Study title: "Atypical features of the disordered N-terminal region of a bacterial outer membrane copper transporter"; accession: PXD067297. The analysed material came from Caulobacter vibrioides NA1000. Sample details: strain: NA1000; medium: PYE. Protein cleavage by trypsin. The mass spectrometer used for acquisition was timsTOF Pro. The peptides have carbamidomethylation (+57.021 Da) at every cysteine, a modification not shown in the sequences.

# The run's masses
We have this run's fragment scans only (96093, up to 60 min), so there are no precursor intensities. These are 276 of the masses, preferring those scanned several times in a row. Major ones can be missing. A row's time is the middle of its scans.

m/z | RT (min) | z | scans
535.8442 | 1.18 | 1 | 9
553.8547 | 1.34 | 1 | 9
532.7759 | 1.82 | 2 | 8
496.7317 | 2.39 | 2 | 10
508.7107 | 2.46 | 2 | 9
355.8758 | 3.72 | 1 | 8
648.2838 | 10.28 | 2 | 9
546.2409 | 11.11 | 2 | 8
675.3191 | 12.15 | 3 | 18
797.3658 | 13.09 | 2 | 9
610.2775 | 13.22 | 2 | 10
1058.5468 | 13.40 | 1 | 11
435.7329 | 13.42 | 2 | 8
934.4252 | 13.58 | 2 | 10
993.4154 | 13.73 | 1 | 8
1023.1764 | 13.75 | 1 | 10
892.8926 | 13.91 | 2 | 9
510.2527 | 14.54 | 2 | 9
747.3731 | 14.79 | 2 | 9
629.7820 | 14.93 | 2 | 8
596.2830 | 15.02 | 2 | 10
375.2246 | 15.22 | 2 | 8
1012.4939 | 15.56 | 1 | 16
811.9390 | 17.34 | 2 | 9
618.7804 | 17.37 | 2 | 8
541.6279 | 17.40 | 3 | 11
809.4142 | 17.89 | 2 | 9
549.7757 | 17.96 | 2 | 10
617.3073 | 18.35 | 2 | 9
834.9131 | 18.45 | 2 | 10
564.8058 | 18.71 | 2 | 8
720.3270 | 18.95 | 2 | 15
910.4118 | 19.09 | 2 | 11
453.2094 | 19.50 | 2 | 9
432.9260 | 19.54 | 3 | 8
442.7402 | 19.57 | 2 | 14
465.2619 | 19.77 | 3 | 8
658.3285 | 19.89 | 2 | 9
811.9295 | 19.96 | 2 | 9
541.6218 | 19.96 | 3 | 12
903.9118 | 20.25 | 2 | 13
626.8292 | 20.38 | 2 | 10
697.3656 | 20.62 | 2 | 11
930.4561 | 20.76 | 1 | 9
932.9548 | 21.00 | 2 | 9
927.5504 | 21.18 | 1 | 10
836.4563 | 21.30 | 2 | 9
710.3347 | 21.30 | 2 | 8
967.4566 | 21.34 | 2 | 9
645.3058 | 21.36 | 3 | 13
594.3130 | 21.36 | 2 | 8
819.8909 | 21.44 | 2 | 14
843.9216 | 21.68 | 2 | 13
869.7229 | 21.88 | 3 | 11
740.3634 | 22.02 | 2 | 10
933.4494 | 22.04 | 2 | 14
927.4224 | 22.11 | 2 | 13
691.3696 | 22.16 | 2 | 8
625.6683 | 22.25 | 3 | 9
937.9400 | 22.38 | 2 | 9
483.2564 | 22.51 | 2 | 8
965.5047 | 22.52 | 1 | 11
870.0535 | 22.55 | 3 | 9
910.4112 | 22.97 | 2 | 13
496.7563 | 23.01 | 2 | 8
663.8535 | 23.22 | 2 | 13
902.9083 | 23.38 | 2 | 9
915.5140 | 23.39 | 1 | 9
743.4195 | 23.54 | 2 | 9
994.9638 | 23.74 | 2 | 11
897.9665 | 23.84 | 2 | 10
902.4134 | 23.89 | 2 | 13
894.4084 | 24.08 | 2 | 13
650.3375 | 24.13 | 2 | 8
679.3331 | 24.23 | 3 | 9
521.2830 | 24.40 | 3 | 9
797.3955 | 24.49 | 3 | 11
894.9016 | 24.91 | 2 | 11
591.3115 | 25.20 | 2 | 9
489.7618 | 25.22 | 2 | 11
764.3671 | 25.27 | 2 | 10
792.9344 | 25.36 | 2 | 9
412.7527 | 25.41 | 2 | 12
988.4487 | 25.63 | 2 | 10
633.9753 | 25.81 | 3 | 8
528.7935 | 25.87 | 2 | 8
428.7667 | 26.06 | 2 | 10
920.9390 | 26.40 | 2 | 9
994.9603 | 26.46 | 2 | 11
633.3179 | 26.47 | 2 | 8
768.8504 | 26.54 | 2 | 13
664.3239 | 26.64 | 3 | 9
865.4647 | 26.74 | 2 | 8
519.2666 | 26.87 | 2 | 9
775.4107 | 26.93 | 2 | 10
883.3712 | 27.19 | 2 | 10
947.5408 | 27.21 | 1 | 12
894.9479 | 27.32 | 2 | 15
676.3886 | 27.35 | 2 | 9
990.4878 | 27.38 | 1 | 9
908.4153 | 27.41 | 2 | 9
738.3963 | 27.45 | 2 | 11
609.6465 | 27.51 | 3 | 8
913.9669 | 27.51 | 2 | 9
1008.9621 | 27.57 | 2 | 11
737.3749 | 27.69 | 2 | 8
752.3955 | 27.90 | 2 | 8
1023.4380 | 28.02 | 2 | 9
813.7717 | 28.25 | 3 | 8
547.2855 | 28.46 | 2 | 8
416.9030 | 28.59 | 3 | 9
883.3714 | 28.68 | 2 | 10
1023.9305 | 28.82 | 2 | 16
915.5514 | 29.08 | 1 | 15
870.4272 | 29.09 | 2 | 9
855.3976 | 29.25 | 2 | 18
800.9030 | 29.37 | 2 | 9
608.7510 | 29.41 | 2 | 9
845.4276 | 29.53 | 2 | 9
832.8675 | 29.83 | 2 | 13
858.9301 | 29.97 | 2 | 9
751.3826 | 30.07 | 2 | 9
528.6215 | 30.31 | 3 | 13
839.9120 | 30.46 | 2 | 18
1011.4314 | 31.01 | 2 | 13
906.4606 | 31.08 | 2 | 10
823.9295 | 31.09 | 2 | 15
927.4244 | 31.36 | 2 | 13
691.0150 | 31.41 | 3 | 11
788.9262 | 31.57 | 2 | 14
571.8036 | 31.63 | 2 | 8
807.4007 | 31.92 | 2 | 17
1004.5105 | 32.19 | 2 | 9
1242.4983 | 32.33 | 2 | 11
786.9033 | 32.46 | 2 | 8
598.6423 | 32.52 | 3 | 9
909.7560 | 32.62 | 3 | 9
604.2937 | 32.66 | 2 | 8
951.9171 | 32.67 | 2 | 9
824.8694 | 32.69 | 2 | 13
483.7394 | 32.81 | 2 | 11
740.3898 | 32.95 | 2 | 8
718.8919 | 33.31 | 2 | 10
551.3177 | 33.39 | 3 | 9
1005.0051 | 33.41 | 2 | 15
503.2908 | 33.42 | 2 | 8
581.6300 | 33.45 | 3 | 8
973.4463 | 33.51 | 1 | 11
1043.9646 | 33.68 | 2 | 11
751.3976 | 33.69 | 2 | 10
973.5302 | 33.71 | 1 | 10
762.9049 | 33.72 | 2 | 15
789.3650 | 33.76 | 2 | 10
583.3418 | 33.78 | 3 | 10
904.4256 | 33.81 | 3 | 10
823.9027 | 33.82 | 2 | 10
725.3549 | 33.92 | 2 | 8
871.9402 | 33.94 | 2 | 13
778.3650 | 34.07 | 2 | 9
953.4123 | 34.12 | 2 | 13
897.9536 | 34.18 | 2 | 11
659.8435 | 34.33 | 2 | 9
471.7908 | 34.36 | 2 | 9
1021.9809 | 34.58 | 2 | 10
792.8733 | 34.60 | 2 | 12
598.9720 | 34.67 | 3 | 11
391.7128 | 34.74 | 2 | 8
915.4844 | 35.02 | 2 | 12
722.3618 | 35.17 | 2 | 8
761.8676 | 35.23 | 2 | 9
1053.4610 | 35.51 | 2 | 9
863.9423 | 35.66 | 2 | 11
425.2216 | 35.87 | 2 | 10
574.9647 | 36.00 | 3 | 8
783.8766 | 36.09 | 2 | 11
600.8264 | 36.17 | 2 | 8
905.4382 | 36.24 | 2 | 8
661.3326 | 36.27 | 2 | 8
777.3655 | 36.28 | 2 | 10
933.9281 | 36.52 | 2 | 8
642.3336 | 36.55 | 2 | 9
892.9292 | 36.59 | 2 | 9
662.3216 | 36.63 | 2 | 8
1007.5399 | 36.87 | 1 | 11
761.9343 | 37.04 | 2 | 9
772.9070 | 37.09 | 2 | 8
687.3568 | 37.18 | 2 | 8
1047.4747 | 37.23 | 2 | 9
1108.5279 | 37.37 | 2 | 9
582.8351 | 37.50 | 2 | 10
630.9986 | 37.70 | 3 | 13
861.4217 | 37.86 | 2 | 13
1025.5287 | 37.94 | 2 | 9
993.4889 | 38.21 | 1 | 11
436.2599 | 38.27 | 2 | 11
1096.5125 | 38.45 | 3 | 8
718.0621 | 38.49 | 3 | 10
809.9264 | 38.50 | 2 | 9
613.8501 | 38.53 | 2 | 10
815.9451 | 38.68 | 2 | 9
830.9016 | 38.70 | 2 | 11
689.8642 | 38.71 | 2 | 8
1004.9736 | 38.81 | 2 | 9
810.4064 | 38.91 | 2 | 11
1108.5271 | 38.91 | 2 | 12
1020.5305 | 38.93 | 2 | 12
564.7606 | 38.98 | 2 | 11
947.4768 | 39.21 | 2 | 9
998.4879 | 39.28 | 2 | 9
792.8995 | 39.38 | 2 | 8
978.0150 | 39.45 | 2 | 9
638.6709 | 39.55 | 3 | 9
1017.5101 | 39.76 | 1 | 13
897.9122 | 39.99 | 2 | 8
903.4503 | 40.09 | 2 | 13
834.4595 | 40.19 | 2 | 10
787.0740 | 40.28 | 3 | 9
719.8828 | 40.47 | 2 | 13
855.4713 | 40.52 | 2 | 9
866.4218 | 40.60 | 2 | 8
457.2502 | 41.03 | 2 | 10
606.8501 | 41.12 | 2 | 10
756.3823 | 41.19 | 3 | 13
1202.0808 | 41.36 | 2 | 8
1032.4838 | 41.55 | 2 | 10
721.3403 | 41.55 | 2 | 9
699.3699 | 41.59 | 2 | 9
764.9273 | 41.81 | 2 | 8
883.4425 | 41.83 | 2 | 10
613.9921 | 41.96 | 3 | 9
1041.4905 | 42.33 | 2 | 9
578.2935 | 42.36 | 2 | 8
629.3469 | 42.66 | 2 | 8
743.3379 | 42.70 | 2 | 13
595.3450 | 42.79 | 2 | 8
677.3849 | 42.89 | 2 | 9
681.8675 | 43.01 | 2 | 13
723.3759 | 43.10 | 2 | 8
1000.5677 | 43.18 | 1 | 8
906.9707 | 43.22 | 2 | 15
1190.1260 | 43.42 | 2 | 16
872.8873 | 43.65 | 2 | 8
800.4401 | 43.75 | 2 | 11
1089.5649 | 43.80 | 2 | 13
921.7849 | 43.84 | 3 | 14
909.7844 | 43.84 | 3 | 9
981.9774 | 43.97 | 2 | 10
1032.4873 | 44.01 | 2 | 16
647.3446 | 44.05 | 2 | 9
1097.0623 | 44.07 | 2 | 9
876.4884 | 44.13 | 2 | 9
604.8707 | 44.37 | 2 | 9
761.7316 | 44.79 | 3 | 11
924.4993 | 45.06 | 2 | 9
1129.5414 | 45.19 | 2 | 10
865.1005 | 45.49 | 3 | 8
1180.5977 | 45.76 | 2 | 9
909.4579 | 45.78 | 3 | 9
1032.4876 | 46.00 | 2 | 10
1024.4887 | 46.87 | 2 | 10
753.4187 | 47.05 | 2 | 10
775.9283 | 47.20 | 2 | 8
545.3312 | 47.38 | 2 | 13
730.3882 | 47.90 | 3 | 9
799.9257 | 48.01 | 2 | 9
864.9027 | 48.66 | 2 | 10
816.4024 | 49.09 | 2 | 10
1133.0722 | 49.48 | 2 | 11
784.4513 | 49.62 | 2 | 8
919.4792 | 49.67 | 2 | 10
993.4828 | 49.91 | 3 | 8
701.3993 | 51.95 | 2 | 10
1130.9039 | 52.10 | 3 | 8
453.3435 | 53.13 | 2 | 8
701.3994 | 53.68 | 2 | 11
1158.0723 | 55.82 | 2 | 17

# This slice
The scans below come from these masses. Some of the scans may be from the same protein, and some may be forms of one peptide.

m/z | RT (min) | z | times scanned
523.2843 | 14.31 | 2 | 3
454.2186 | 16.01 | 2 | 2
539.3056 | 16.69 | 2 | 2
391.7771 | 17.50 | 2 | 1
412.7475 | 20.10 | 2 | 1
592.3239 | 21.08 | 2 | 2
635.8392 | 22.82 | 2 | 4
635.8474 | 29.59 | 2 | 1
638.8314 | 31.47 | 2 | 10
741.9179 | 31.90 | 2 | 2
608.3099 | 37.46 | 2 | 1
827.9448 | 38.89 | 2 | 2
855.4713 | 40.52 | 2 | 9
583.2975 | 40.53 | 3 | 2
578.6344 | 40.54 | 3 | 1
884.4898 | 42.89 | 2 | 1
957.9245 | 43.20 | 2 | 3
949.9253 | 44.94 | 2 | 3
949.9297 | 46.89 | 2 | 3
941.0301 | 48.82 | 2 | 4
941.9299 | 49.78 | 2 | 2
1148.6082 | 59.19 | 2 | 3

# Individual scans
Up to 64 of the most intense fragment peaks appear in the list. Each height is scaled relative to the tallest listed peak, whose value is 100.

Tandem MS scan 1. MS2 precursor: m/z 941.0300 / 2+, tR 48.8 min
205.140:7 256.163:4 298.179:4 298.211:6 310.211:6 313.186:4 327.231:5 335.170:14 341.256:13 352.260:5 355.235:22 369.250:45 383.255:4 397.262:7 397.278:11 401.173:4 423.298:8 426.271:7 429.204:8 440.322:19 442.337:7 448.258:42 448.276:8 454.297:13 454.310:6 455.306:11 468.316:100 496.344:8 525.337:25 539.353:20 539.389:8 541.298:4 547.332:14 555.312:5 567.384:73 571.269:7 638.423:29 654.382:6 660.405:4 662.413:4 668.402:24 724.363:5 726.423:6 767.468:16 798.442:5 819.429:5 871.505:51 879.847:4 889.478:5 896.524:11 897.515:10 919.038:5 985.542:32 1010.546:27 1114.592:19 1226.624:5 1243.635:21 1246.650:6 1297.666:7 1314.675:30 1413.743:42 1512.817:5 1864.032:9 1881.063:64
Peptide: LLAAVVAEENPNLVLMGK
Certainty: 0.99
From: Electron transfer flavoprotein subunit beta (CCNA_00764, A0A0H3C4K0)
Fragment matches:
int. LAA: 256.163
b3: 298.211
y3: 335.170
a4: 341.256
int. LAAV: 355.235
b4: 369.250
a5: 440.322
y4: 448.258
b5: 468.316
a6: 539.389
y5: 547.332
b6: 567.384
b7: 638.423
y6: 660.405
b8: 767.468
y16-NH3^2: 819.429
y8: 871.505
b9: 896.524
y9: 985.542
b10: 1010.546
y10: 1114.592
y11-NH3: 1226.624
y11: 1243.635
y12-NH3: 1297.666
y12: 1314.675
y13: 1413.743
y14: 1512.817

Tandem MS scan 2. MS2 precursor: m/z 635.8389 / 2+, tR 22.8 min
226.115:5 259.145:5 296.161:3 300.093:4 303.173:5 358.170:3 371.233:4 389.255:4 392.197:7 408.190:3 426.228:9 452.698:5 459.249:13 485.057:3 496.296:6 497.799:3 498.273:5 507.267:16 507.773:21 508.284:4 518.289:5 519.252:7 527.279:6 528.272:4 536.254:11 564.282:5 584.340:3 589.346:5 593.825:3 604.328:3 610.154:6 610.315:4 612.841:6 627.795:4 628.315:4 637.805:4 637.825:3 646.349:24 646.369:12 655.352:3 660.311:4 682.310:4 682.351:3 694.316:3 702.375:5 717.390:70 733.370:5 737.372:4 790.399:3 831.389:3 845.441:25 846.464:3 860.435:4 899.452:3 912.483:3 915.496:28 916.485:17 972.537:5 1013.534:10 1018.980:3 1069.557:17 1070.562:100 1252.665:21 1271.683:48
Peptide: SIGPAQAQETIR
Certainty: 0.99
From: Electron transfer flavoprotein subunit beta (CCNA_00764, A0A0H3C4K0)
Fragment matches:
y3-H2O: 371.233
y3: 389.255
b5: 426.228
y9-H2O^2: 498.273
y9^2: 507.267
y4: 518.289
y10-NH3^2: 527.279
y5: 646.349
y6: 717.390
y7: 845.441
y8-NH3: 899.452
y8: 916.485
y9: 1013.534
y10: 1070.562

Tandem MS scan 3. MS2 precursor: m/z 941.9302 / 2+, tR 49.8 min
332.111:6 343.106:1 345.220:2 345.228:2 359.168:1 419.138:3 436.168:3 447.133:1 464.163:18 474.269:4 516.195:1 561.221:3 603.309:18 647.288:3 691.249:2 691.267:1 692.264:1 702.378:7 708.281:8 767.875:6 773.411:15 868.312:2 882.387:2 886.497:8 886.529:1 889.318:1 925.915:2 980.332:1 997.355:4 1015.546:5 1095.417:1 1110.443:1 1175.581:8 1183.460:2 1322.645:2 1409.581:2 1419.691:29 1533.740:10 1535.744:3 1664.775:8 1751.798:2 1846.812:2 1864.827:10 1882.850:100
Peptide: MSMNPFCEIAVEEAVR
Certainty: 0.99
From: Electron transfer flavoprotein subunit beta (CCNA_00764, A0A0H3C4K0)
Fragment matches:
b3-H2O: 332.111
y3: 345.228
int. NPF: 359.168
a4: 436.168
b4-NH3: 447.133
b4: 464.163
y4: 474.269
b5: 561.221
y5: 603.309
int. PFCEI: 647.288
b6-NH3: 691.249
y6: 702.378
b6: 708.281
y7: 773.411
b7: 868.312
y8: 886.497
b8-NH3: 980.332
b8: 997.355
y9: 1015.546
b9: 1110.443
y10: 1175.581
y11: 1322.645
b12: 1409.581
y12: 1419.691
y13: 1533.740
y14: 1664.775
y15: 1751.798
parent: 1882.850

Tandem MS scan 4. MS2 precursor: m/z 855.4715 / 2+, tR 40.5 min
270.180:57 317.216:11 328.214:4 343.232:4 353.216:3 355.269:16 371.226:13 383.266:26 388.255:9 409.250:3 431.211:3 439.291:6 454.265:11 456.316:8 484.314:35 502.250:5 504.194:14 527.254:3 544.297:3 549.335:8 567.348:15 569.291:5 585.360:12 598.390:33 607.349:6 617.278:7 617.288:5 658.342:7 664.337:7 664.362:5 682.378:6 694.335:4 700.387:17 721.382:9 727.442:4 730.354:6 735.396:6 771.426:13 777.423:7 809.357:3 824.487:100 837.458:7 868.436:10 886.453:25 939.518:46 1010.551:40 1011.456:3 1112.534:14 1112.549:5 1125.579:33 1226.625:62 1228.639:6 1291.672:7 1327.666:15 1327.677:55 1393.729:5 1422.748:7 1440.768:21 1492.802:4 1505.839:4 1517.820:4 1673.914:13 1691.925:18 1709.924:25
Peptide: GVLITTDADPEPLAVAK
Certainty: 0.99
From: Electron transfer flavoprotein subunit beta (CCNA_00764, A0A0H3C4K0)
Fragment matches:
b3: 270.180
y3: 317.216
a4: 355.269
y4-NH3: 371.226
b4: 383.266
y4: 388.255
int. ITTD: 431.211
a5: 456.316
b5: 484.314
b6-H2O: 567.348
b6: 585.360
y6: 598.390
int. PEPLAV: 607.349
y13^2: 664.337
b7-H2O: 682.378
b7: 700.387
y7: 727.442
b8: 771.426
y15^2: 777.423
y8: 824.487
b9-H2O: 868.436
b9: 886.453
y9: 939.518
y10: 1010.551
b11: 1112.549
y11: 1125.579
y12: 1226.625
y13: 1327.677
b14: 1393.729
y14-H2O: 1422.748
y14: 1440.768
b15: 1492.802
parent: 1709.924

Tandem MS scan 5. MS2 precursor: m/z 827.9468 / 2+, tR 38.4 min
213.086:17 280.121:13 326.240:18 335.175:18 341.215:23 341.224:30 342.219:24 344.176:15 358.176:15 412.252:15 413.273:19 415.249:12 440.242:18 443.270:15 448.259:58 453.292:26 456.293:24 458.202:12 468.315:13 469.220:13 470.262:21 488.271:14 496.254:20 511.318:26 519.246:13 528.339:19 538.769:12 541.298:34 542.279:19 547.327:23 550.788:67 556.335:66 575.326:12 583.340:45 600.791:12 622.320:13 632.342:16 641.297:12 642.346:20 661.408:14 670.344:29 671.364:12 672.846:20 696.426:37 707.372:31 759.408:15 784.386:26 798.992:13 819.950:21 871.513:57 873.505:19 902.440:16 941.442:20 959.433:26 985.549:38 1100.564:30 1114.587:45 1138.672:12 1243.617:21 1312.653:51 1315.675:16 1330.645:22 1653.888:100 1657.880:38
Compared with scan 1, the neutral mass is about 226.17 Da lighter. Recurring here: scan 1's y3, y4, y5, y8, y9, y10 and y11. Shifted by that mass: scan 1's b6 to 341.215 (b4 here), b7 to 412.252 (b5 here), b8 to 541.298 (b6 here), b9 to 670.344 (b7 here), b10 to 784.386 (b8 here).
Peptide: AAVVAEENPNLVLMGK
Certainty: 0.99
From: Electron transfer flavoprotein subunit beta (CCNA_00764, A0A0H3C4K0)
Fragment matches:
y3: 335.175
b4: 341.215
b5: 412.252
y4: 448.259
b6: 541.298
y5: 547.327
y11^2: 622.320
a7: 642.346
b7: 670.344
y13^2: 707.372
b8: 784.386
y8: 871.513
y9: 985.549
y10: 1114.587
y11: 1243.617

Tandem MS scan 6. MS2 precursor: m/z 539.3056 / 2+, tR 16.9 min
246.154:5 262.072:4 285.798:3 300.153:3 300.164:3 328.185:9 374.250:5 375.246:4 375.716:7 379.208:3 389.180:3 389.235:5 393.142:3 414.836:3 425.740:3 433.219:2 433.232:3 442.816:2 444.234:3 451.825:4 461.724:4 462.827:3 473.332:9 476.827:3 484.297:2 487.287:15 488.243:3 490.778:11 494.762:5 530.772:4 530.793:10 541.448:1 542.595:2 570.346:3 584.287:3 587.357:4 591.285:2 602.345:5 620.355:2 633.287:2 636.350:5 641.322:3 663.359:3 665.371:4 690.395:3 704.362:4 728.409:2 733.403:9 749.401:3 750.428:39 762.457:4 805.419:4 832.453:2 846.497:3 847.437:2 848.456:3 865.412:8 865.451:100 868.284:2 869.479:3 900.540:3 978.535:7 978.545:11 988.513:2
Peptide: VIDYNVKAR
Certainty: 0.99
From: Electron transfer flavoprotein subunit beta (CCNA_00764, A0A0H3C4K0)
Fragment matches:
y2: 246.154
b3: 328.185
y3: 374.250
y6^2: 375.716
int. DYN: 393.142
y7^2: 433.232
parent-NH3^2: 530.793
y5: 587.357
b6: 704.362
y6-NH3: 733.403
y6: 750.428
b7: 832.453
y7-H2O: 847.437
y7: 865.451
y8: 978.535

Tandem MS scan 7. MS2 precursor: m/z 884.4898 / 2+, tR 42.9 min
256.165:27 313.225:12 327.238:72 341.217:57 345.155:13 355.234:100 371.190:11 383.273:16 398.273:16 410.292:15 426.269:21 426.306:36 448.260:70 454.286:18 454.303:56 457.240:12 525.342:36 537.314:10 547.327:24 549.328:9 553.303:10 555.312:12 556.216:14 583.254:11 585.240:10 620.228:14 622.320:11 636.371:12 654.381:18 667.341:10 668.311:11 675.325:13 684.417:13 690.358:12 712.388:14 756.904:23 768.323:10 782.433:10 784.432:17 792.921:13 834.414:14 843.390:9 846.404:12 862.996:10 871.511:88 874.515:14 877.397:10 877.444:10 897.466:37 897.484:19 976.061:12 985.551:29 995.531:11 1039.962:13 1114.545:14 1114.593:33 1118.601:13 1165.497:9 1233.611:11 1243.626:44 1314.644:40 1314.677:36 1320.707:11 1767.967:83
Relative to scan 1, this peptide measures about 113.08 Da lighter. Shared peaks include that scan's y4, y5, y8, y9, y10, y11 and y12. Moved by the same mass: that scan's b4 to 256.165 (b3 here), b5 to 355.234 (b4 here), b6 to 454.303 (b5 here), b7 to 525.342 (b6 here), b8 to 654.381 (b7 here).
Peptide: LAAVVAEENPNLVLMGK
Certainty: 0.99
From: Electron transfer flavoprotein subunit beta (CCNA_00764, A0A0H3C4K0)
Fragment matches:
b3: 256.165
a4: 327.238
int. AAVV: 341.217
b4: 355.234
a5: 426.306
y4: 448.260
b5: 454.303
b6: 525.342
y5: 547.327
y11^2: 622.320
b7-H2O: 636.371
b7: 654.381
y14^2: 756.904
y8: 871.511
b9: 897.466
y9: 985.551
y10: 1114.593
y11: 1243.626
y12: 1314.677
b13: 1320.707
parent: 1767.967

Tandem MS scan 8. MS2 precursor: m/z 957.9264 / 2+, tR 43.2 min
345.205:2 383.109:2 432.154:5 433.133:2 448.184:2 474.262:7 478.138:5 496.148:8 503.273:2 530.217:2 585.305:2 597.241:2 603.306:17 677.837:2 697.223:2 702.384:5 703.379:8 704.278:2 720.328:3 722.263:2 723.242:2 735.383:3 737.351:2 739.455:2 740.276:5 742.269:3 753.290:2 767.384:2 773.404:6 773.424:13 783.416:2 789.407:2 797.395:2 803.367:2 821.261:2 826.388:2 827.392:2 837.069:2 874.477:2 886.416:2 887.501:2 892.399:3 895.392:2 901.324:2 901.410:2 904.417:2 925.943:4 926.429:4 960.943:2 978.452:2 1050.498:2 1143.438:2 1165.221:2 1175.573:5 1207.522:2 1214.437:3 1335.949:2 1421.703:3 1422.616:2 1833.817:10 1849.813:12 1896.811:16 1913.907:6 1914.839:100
Against scan 3, this peptide measures about 31.99 Da heavier. Recurring here: scan 3's y4, y5, y6, y7 and y10. Moved by the same mass: that scan's b4 to 496.148, b6 to 740.276.
Peptide: M(ox)SM(ox)NPFCEIAVEEAVR
Certainty: 0.90
From: Electron transfer flavoprotein subunit beta (CCNA_00764, A0A0H3C4K0)
Fragment matches:
b4-CH4SO: 432.154
y4: 474.262
b4-H2O: 478.138
b4: 496.148
y5-H2O: 585.305
y5: 603.306
y6: 702.384
b6-H2O: 722.263
b6-NH3: 723.242
b6: 740.276
y13^2: 767.384
y7: 773.424
y10: 1175.573
parent: 1914.839

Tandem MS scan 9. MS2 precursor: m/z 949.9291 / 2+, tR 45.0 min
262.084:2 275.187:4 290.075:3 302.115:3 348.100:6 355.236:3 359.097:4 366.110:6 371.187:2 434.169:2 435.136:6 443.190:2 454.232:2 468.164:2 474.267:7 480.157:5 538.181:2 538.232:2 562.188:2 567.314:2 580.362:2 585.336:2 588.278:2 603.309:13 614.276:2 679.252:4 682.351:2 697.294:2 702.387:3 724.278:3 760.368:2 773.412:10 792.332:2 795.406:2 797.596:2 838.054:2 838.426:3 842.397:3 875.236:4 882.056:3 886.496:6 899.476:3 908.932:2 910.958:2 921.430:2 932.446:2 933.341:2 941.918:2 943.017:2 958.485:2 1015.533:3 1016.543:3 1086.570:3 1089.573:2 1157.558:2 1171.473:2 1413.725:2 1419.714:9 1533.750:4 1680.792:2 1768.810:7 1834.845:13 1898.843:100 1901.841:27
Compared with scan 8, this peptide measures about 15.99 Da lighter. Recurring here: scan 8's y4, y5, y6 and y7. Moved by the same mass: scan 8's b4 to 480.157, b6 to 724.278.
Peptide: MSM(ox)NPFCEIAVEEAVR
Certainty: 0.55
Other possibilities: M(ox)SMNPFCEIAVEEAVR (0.40)
From: Electron transfer flavoprotein subunit beta (CCNA_00764, A0A0H3C4K0)
Fragment matches (best match):
b3-CH4SO: 302.115
b3-H2O: 348.100
b3: 366.110
y4: 474.267
b4: 480.157
y5: 603.309
y6: 702.387
b6: 724.278
y7: 773.412
y8: 886.496
y9: 1015.533
y9+i: 1016.543
y10-H2O: 1157.558
y12: 1419.714
y13: 1533.750
y14: 1680.792
parent: 1898.843

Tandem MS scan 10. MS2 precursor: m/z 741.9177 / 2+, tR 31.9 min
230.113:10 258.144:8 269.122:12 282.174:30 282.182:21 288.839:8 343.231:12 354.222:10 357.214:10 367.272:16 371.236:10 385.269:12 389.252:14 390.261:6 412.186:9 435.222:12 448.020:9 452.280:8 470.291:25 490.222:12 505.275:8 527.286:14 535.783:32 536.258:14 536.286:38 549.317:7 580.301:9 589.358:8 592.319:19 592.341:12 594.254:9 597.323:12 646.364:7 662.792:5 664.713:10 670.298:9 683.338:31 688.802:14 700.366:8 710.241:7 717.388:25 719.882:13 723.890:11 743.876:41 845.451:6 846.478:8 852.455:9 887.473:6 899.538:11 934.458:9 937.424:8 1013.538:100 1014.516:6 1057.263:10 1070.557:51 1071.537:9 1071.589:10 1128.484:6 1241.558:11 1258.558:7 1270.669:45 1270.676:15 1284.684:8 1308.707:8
Relative to scan 2, this peptide measures about 212.16 Da heavier. Recurring here: that scan's y3, y6, y7, y9 and y10.
Peptide: IVSIGPAQAQETIR
Certainty: 0.99
From: Electron transfer flavoprotein subunit beta (CCNA_00764, A0A0H3C4K0)
Fragment matches:
int. SIG: 258.144
b3-H2O: 282.182
int. VSIG: 357.214
y3-H2O: 371.236
y3: 389.252
b5-H2O: 452.280
b5: 470.291
y10^2: 535.783
y10^2+i: 536.286
y11^2: 592.319
y6-NH3: 700.366
y6: 717.388
y7: 845.451
y9: 1013.538
y10: 1070.557
y12: 1270.676
b13: 1308.707

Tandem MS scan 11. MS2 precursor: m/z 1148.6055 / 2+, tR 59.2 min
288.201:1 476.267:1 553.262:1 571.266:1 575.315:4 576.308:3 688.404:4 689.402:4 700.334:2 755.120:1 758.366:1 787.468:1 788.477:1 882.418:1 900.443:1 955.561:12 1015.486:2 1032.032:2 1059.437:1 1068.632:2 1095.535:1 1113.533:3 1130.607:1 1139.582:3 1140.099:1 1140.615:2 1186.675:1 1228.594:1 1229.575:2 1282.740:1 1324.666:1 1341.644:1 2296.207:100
Peptide: EVDGGLQTVDVDLPAVITADLR
Certainty: 0.90
From: Electron transfer flavoprotein subunit beta (CCNA_00764, A0A0H3C4K0)
Fragment matches:
y2: 288.201
b6-H2O: 553.262
b6: 571.266
y5: 575.315
y6: 688.404
y7: 787.468
b9-NH3: 882.418
y9: 955.561
y10: 1068.632
b11-H2O: 1095.535
b11: 1113.533
parent-H2O^2: 1139.582
parent-NH3^2: 1140.099
b12: 1228.594
y12: 1282.740
b13: 1341.644
parent: 2296.207

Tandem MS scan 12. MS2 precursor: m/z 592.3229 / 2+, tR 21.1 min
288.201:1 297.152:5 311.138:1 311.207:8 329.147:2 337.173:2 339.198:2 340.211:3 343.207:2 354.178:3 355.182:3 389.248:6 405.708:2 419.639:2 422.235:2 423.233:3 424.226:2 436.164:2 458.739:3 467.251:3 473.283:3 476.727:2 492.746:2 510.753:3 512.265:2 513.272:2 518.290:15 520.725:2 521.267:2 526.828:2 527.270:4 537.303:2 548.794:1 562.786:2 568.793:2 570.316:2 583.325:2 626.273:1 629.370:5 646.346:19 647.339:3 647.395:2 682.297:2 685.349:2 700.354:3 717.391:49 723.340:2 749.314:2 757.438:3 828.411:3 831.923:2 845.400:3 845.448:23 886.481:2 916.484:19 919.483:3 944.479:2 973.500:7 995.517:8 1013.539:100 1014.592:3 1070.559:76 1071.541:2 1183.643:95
Compared with scan 2, this peptide measures about 87.03 Da lighter. Shared peaks include that scan's y3, y4, y5, y6, y7, y8, y9 and y10. Moved by the same mass: scan 2's b5 to 339.198 (b4 here).
Peptide: IGPAQAQETIR
Certainty: 0.99
From: Electron transfer flavoprotein subunit beta (CCNA_00764, A0A0H3C4K0)
Fragment matches:
y2: 288.201
a4: 311.207
int. AQE: 329.147
b4: 339.198
int. GPAQ: 354.178
y3: 389.248
y7^2: 423.233
y8^2: 458.739
y4: 518.290
b6-NH3: 521.267
y10-NH3^2: 527.270
parent-H2O^2: 583.325
y5: 646.346
y6-NH3: 700.354
y6: 717.391
y7-NH3: 828.411
y7: 845.448
y8: 916.484
y9-H2O: 995.517
y9: 1013.539
y10: 1070.559
parent: 1183.643

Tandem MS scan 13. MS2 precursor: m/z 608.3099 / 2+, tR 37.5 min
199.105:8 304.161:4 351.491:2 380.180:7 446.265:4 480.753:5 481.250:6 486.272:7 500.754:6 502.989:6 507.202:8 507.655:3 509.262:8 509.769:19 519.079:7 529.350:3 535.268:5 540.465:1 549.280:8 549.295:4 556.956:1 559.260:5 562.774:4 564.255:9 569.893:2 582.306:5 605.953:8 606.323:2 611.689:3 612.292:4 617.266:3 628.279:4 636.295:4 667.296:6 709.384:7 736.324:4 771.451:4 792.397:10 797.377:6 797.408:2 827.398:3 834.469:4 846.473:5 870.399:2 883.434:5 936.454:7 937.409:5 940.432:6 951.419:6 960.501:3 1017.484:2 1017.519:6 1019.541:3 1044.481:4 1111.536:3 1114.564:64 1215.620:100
Peptide: TPGPAWWSVSK
Certainty: 0.95
From: GumN superfamily protein (CCNA_00734, A0A0H3C655)
Fragment matches:
b2: 199.105
y8^2: 480.753
y9-NH3^2: 500.754
y9^2: 509.262
y10-NH3^2: 549.280
y5: 606.323
y6: 792.397
y8: 960.501
y9: 1017.519
y10: 1114.564
parent: 1215.620

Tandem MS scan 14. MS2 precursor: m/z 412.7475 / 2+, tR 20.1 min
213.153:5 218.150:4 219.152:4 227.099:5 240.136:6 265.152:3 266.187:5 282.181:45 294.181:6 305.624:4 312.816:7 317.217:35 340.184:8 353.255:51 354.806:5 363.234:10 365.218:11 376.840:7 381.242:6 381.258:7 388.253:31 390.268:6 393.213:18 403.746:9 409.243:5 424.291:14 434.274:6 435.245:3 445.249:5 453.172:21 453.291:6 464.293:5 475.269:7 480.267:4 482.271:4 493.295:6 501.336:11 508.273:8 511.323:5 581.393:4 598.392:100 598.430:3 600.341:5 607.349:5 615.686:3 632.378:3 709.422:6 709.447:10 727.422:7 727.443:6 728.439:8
Relative to scan 4, the neutral mass is about 885.45 Da lighter. The peaks in common include that scan's y3, y4, y6 and y7. Moved by the same mass: scan 4's b11 to 227.099 (b2 here), b14 to 508.273 (b5 here), b15 to 607.349 (b6 here).
Peptide: PEPLAVAK
Certainty: 0.99
From: Electron transfer flavoprotein subunit beta (CCNA_00764, A0A0H3C4K0)
Fragment matches:
y2: 218.150
b2: 227.099
int. PLA: 282.181
y3: 317.217
int. EPL: 340.184
y4: 388.253
parent-H2O^2: 403.746
y5: 501.336
b5: 508.273
y6: 598.392
b6: 607.349
y7-H2O: 709.422
y7: 727.443

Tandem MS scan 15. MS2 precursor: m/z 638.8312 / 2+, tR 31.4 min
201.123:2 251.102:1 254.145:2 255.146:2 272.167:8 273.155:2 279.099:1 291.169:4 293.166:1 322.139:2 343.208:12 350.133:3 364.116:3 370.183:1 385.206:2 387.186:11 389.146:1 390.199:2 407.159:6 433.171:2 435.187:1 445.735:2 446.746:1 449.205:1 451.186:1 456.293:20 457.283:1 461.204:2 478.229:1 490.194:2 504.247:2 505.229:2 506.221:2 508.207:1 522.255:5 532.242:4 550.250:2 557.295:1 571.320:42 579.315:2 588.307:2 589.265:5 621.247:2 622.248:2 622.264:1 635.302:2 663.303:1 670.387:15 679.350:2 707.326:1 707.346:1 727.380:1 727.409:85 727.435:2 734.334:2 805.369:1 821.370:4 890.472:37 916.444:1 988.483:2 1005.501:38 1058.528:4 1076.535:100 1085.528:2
Peptide: TVADYGVDIAPR
Certainty: 0.99
From: Electron transfer flavoprotein subunit beta (CCNA_00764, A0A0H3C4K0)
Fragment matches:
b2: 201.123
int. DY-CO: 251.102
y2-NH3: 255.146
int. DY: 279.099
y3: 343.208
int. ADY: 350.133
int. GVDI: 385.206
b4: 387.186
int. DYGV: 435.187
y8^2: 445.735
int. VADY: 449.205
y4: 456.293
a5: 522.255
b5-H2O: 532.242
b5: 550.250
y5: 571.320
y11^2: 588.307
b6-H2O: 589.265
y6: 670.387
y7: 727.409
b8: 821.370
y8: 890.472
b9-H2O: 916.444
y9-NH3: 988.483
y10-H2O: 1058.528
y10: 1076.535

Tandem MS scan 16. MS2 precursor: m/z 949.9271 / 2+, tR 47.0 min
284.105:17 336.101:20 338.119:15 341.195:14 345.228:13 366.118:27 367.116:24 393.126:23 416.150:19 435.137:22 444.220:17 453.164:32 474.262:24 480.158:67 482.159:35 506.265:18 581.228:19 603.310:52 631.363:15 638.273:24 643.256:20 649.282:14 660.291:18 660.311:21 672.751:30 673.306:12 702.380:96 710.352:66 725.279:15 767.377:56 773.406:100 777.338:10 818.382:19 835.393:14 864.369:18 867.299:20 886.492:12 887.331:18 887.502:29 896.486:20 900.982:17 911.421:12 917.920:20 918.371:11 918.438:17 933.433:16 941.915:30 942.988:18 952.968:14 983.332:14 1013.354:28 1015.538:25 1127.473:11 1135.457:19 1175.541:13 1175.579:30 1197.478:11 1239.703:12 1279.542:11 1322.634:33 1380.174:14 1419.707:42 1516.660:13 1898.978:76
Relative to scan 8, this peptide measures about 16.00 Da lighter. Shared peaks include scan 8's y4, y5, y6, y7, y10 and y13^2. Moved by the same mass: that scan's b4 to 480.158.
Peptide: M(ox)SMNPFCEIAVEEAVR
Certainty: 0.70
Other possibilities: MSM(ox)NPFCEIAVEEAVR (0.30)
From: Electron transfer flavoprotein subunit beta (CCNA_00764, A0A0H3C4K0)
Fragment matches (best match):
a3: 338.119
y3: 345.228
b3: 366.118
y4: 474.262
b4: 480.158
y5: 603.310
y6: 702.380
y12^2: 710.352
y13^2: 767.377
y7: 773.406
b7-NH3: 867.299
y8: 886.492
b8: 1013.354
y9: 1015.538
y10: 1175.579
b10: 1197.478
y11: 1322.634
y12: 1419.707

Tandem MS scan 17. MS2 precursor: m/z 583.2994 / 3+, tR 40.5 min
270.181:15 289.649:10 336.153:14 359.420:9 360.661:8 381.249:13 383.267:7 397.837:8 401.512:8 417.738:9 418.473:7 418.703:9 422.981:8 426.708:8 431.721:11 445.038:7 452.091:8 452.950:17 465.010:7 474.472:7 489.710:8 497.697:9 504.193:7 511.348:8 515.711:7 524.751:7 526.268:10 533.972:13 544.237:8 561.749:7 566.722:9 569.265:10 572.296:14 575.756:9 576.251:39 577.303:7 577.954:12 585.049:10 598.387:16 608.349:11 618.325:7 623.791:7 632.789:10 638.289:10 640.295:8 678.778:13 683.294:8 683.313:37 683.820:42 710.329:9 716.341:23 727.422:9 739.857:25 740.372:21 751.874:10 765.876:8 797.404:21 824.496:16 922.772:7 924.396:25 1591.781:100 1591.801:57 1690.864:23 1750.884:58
Compared with scan 4, this peptide measures about 37.95 Da heavier. Shared peaks include scan 4's b3, b4, y6 and y8. Shifted by that mass, divided by the ion's charge: scan 4's b9 to 924.396, y13^2 to 683.313.
Peptide: GVLITTDADPEPLAVAK and a potassium ion in place of a proton (+37.956 Da), position not fixed by the fragments
Certainty: 0.90
From: Electron transfer flavoprotein subunit beta (CCNA_00764, A0A0H3C4K0)
Fragment matches:
b3: 270.181
int. PLAV: 381.249
b4: 383.267
y10^2: 524.751
parent-H2O^3: 577.303
y6: 598.387
y12-H2O^2: 623.791
y12^2: 632.789
y13^2: 683.313
y13^2+i: 683.820
y7: 727.422
y14^2: 739.857
y8: 824.496
b9: 924.396
y15: 1591.801
y16: 1690.864

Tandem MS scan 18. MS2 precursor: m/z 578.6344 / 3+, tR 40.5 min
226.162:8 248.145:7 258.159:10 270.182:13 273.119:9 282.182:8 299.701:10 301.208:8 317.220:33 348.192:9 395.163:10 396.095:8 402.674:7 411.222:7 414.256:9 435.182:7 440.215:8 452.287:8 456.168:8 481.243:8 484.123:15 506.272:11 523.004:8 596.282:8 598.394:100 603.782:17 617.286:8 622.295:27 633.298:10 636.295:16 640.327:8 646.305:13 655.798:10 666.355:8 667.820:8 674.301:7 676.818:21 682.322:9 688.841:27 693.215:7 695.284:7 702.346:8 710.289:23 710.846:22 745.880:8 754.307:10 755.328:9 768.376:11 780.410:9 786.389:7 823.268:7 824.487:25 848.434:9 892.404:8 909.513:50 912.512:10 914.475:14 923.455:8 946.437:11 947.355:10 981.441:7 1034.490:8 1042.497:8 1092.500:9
Peptide: GVLITTDADPEPLAVAK with an aluminium ion in place of three protons (+23.958 Da) (unlocalised)
Certainty: 0.40
Other possibilities: something unlisted (0.60)
From: Electron transfer flavoprotein subunit beta (CCNA_00764, A0A0H3C4K0), if the peptide is right
Fragment matches:
b3: 270.182
int. PLA: 282.182
y6^2: 299.701
y3: 317.220
int. EPLA: 411.222
int. PLAVA: 452.287
y6: 598.394
y12-NH3^2: 617.286
y8: 824.487
b9-H2O: 892.404

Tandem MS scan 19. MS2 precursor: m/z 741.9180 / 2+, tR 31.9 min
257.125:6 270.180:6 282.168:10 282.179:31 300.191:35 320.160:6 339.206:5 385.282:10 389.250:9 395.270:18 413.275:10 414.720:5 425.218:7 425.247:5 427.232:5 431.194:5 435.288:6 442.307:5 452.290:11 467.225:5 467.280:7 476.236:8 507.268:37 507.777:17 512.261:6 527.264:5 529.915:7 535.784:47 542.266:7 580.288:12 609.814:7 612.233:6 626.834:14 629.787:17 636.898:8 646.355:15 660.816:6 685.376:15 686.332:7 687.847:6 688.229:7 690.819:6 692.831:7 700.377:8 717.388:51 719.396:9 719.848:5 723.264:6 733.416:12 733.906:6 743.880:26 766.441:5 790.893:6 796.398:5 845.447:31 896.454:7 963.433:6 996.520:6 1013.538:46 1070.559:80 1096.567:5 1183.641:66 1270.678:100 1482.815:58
The same precursor as scan 10 and at about the same time. Recurring here: scan 10's y3, y6, y7, y9, y10, y10^2 and y12.
Peptide: IVSIGPAQAQETIR
Certainty: 0.99
From: Electron transfer flavoprotein subunit beta (CCNA_00764, A0A0H3C4K0)
Fragment matches:
b3-H2O: 282.179
b3: 300.191
a4: 385.282
y3: 389.250
b4-H2O: 395.270
b4: 413.275
b5-H2O: 452.290
y9^2: 507.268
y10-NH3^2: 527.264
y10^2: 535.784
y12-H2O^2: 626.834
y5: 646.355
y13^2: 685.376
y6: 717.388
b8: 766.441
y7: 845.447
y9: 1013.538
y10: 1070.559
y11: 1183.641
y12: 1270.678

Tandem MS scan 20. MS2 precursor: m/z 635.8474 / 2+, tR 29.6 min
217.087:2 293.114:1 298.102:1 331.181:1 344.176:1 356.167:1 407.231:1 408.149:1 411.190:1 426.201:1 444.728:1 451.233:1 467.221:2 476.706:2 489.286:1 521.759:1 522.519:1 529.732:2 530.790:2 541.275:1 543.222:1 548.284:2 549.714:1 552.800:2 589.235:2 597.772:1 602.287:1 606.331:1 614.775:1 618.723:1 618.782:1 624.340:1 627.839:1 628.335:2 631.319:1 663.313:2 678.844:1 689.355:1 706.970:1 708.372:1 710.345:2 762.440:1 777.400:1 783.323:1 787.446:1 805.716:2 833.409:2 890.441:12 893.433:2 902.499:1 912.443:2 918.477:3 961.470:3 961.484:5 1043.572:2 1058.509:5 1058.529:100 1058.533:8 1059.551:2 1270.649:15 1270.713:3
Peptide: LVPAGGLDAQAMK
Certainty: 0.99
From: GumN superfamily protein (CCNA_00734, A0A0H3C655)
Fragment matches:
y3-H2O: 331.181
y5: 548.284
y6: 663.313
y8: 833.409
y9: 890.441
y10: 961.484
y11: 1058.529

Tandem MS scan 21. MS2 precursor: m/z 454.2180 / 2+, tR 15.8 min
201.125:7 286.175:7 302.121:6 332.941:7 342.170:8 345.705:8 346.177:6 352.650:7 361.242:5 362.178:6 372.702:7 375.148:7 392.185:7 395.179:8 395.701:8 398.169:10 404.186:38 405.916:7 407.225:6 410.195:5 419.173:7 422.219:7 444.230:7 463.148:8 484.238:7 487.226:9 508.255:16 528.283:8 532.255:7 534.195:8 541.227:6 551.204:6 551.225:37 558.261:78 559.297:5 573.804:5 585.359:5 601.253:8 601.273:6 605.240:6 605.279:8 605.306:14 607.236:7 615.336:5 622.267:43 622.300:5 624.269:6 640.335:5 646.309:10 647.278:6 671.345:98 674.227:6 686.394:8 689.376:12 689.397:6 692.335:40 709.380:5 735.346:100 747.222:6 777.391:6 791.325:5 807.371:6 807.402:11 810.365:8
Peptide: TALAM(ox)GGDR
Certainty: 0.99
From: Electron transfer flavoprotein subunit beta (CCNA_00764, A0A0H3C4K0)
Fragment matches:
b3: 286.175
y8-NH3^2: 395.179
y4: 404.186
parent-CH4SO^2: 422.219
y5-CH4SO: 487.226
y5-NH3: 534.195
y5: 551.225
y6-CH4SO: 558.261
y6-NH3: 605.240
y6: 622.267
y7-CH4SO: 671.345
y7: 735.346

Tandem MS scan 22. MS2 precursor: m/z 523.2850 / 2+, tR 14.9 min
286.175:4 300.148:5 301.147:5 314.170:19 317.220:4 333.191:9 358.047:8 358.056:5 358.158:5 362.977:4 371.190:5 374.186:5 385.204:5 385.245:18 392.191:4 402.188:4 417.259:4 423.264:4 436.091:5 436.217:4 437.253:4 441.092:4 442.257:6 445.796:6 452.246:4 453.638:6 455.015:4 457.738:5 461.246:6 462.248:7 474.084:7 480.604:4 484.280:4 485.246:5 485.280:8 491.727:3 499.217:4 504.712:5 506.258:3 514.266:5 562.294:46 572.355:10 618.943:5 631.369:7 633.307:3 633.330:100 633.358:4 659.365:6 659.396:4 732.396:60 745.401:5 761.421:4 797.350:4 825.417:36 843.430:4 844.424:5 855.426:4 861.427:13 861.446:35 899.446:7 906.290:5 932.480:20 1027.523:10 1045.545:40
Peptide: LAEVATQTGR
Certainty: 0.99
From: GumN superfamily protein (CCNA_00734, A0A0H3C655)
Fragment matches:
a3: 286.175
b3: 314.170
y3: 333.191
int. AEVA: 371.190
y9-H2O^2: 457.738
y4: 461.246
b5: 484.280
y5: 562.294
y6: 633.330
y7: 732.396
y8-H2O: 843.430
y8-NH3: 844.424
y8: 861.446
y9: 932.480

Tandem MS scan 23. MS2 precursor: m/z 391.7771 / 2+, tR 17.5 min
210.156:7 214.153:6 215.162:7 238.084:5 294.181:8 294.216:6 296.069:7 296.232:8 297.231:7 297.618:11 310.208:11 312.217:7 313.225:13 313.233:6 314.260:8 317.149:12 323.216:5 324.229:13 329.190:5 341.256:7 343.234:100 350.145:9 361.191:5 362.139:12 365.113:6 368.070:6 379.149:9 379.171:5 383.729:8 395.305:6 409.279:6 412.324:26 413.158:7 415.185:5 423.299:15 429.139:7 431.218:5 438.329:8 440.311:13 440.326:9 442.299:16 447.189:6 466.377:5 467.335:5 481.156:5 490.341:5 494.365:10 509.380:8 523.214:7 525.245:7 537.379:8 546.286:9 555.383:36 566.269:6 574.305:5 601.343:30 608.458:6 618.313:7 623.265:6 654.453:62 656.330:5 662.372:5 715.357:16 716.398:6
Peptide: KVLVPVK
Certainty: 0.99
From: Electron transfer flavoprotein subunit beta (CCNA_00764, A0A0H3C4K0)
Fragment matches:
b6-NH3^2: 310.208
b3-NH3: 324.229
b3: 341.256
y3: 343.234
int. VLVP: 409.279
b4-NH3: 423.299
b4: 440.326
y4: 442.299
a5: 509.380
b5: 537.379
y5: 555.383
y6: 654.453

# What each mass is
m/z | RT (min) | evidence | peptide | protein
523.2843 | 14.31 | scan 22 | LAEVATQTGR | GumN superfamily protein (A0A0H3C655)
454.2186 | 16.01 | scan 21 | TALAM(ox)GGDR | Electron transfer flavoprotein subunit beta (A0A0H3C4K0)
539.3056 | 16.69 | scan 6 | VIDYNVKAR | Electron transfer flavoprotein subunit beta (A0A0H3C4K0)
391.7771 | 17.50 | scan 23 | KVLVPVK | Electron transfer flavoprotein subunit beta (A0A0H3C4K0)
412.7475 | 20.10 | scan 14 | PEPLAVAK | Electron transfer flavoprotein subunit beta (A0A0H3C4K0)
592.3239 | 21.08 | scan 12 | IGPAQAQETIR | Electron transfer flavoprotein subunit beta (A0A0H3C4K0)
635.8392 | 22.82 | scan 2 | SIGPAQAQETIR | Electron transfer flavoprotein subunit beta (A0A0H3C4K0)
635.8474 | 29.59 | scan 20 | LVPAGGLDAQAMK | GumN superfamily protein (A0A0H3C655)
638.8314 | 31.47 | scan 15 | TVADYGVDIAPR | Electron transfer flavoprotein subunit beta (A0A0H3C4K0)
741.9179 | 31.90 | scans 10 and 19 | IVSIGPAQAQETIR | Electron transfer flavoprotein subunit beta (A0A0H3C4K0)
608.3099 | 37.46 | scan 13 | TPGPAWWSVSK | GumN superfamily protein (A0A0H3C655)
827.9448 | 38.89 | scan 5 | AAVVAEENPNLVLMGK | Electron transfer flavoprotein subunit beta (A0A0H3C4K0)
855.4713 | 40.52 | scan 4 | GVLITTDADPEPLAVAK | Electron transfer flavoprotein subunit beta (A0A0H3C4K0)
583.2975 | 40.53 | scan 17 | GVLITTDADPEPLAVAK plus a potassium ion in place of a proton (+37.956 Da), site not determined | Electron transfer flavoprotein subunit beta (A0A0H3C4K0)
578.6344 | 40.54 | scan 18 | GVLITTDADPEPLAVAK + an aluminium ion in place of three protons (+23.958 Da) (site open) (only a guess) | Electron transfer flavoprotein subunit beta (A0A0H3C4K0), if the peptide is right
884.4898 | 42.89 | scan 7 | LAAVVAEENPNLVLMGK | Electron transfer flavoprotein subunit beta (A0A0H3C4K0)
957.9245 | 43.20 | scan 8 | M(ox)SM(ox)NPFCEIAVEEAVR | Electron transfer flavoprotein subunit beta (A0A0H3C4K0)
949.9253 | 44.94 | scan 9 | MSM(ox)NPFCEIAVEEAVR (site uncertain) | Electron transfer flavoprotein subunit beta (A0A0H3C4K0)
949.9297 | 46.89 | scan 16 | M(ox)SMNPFCEIAVEEAVR (site uncertain) | Electron transfer flavoprotein subunit beta (A0A0H3C4K0)
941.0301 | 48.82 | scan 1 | LLAAVVAEENPNLVLMGK | Electron transfer flavoprotein subunit beta (A0A0H3C4K0)
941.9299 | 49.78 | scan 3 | MSMNPFCEIAVEEAVR | Electron transfer flavoprotein subunit beta (A0A0H3C4K0)
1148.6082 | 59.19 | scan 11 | EVDGGLQTVDVDLPAVITADLR | Electron transfer flavoprotein subunit beta (A0A0H3C4K0)

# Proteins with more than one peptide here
- Scans 1, 2, 3, 4, 5, 6, 7, 8, 9, 10, 11, 12, 14, 15, 16, 17, 19, 21 and 23: 14 peptides of Electron transfer flavoprotein subunit beta (CCNA_00764, A0A0H3C4K0). These scans cover residues 2-8, 10-18, 33-48, 60-117, 158-179 and 203-214 of its 248 residues. Scan 18 may belong here too.
- Scans 13, 20 and 22: 3 peptides of GumN superfamily protein (CCNA_00734, A0A0H3C655). These scans cover residues 37-47, 115-124 and 170-182 of its 302 residues.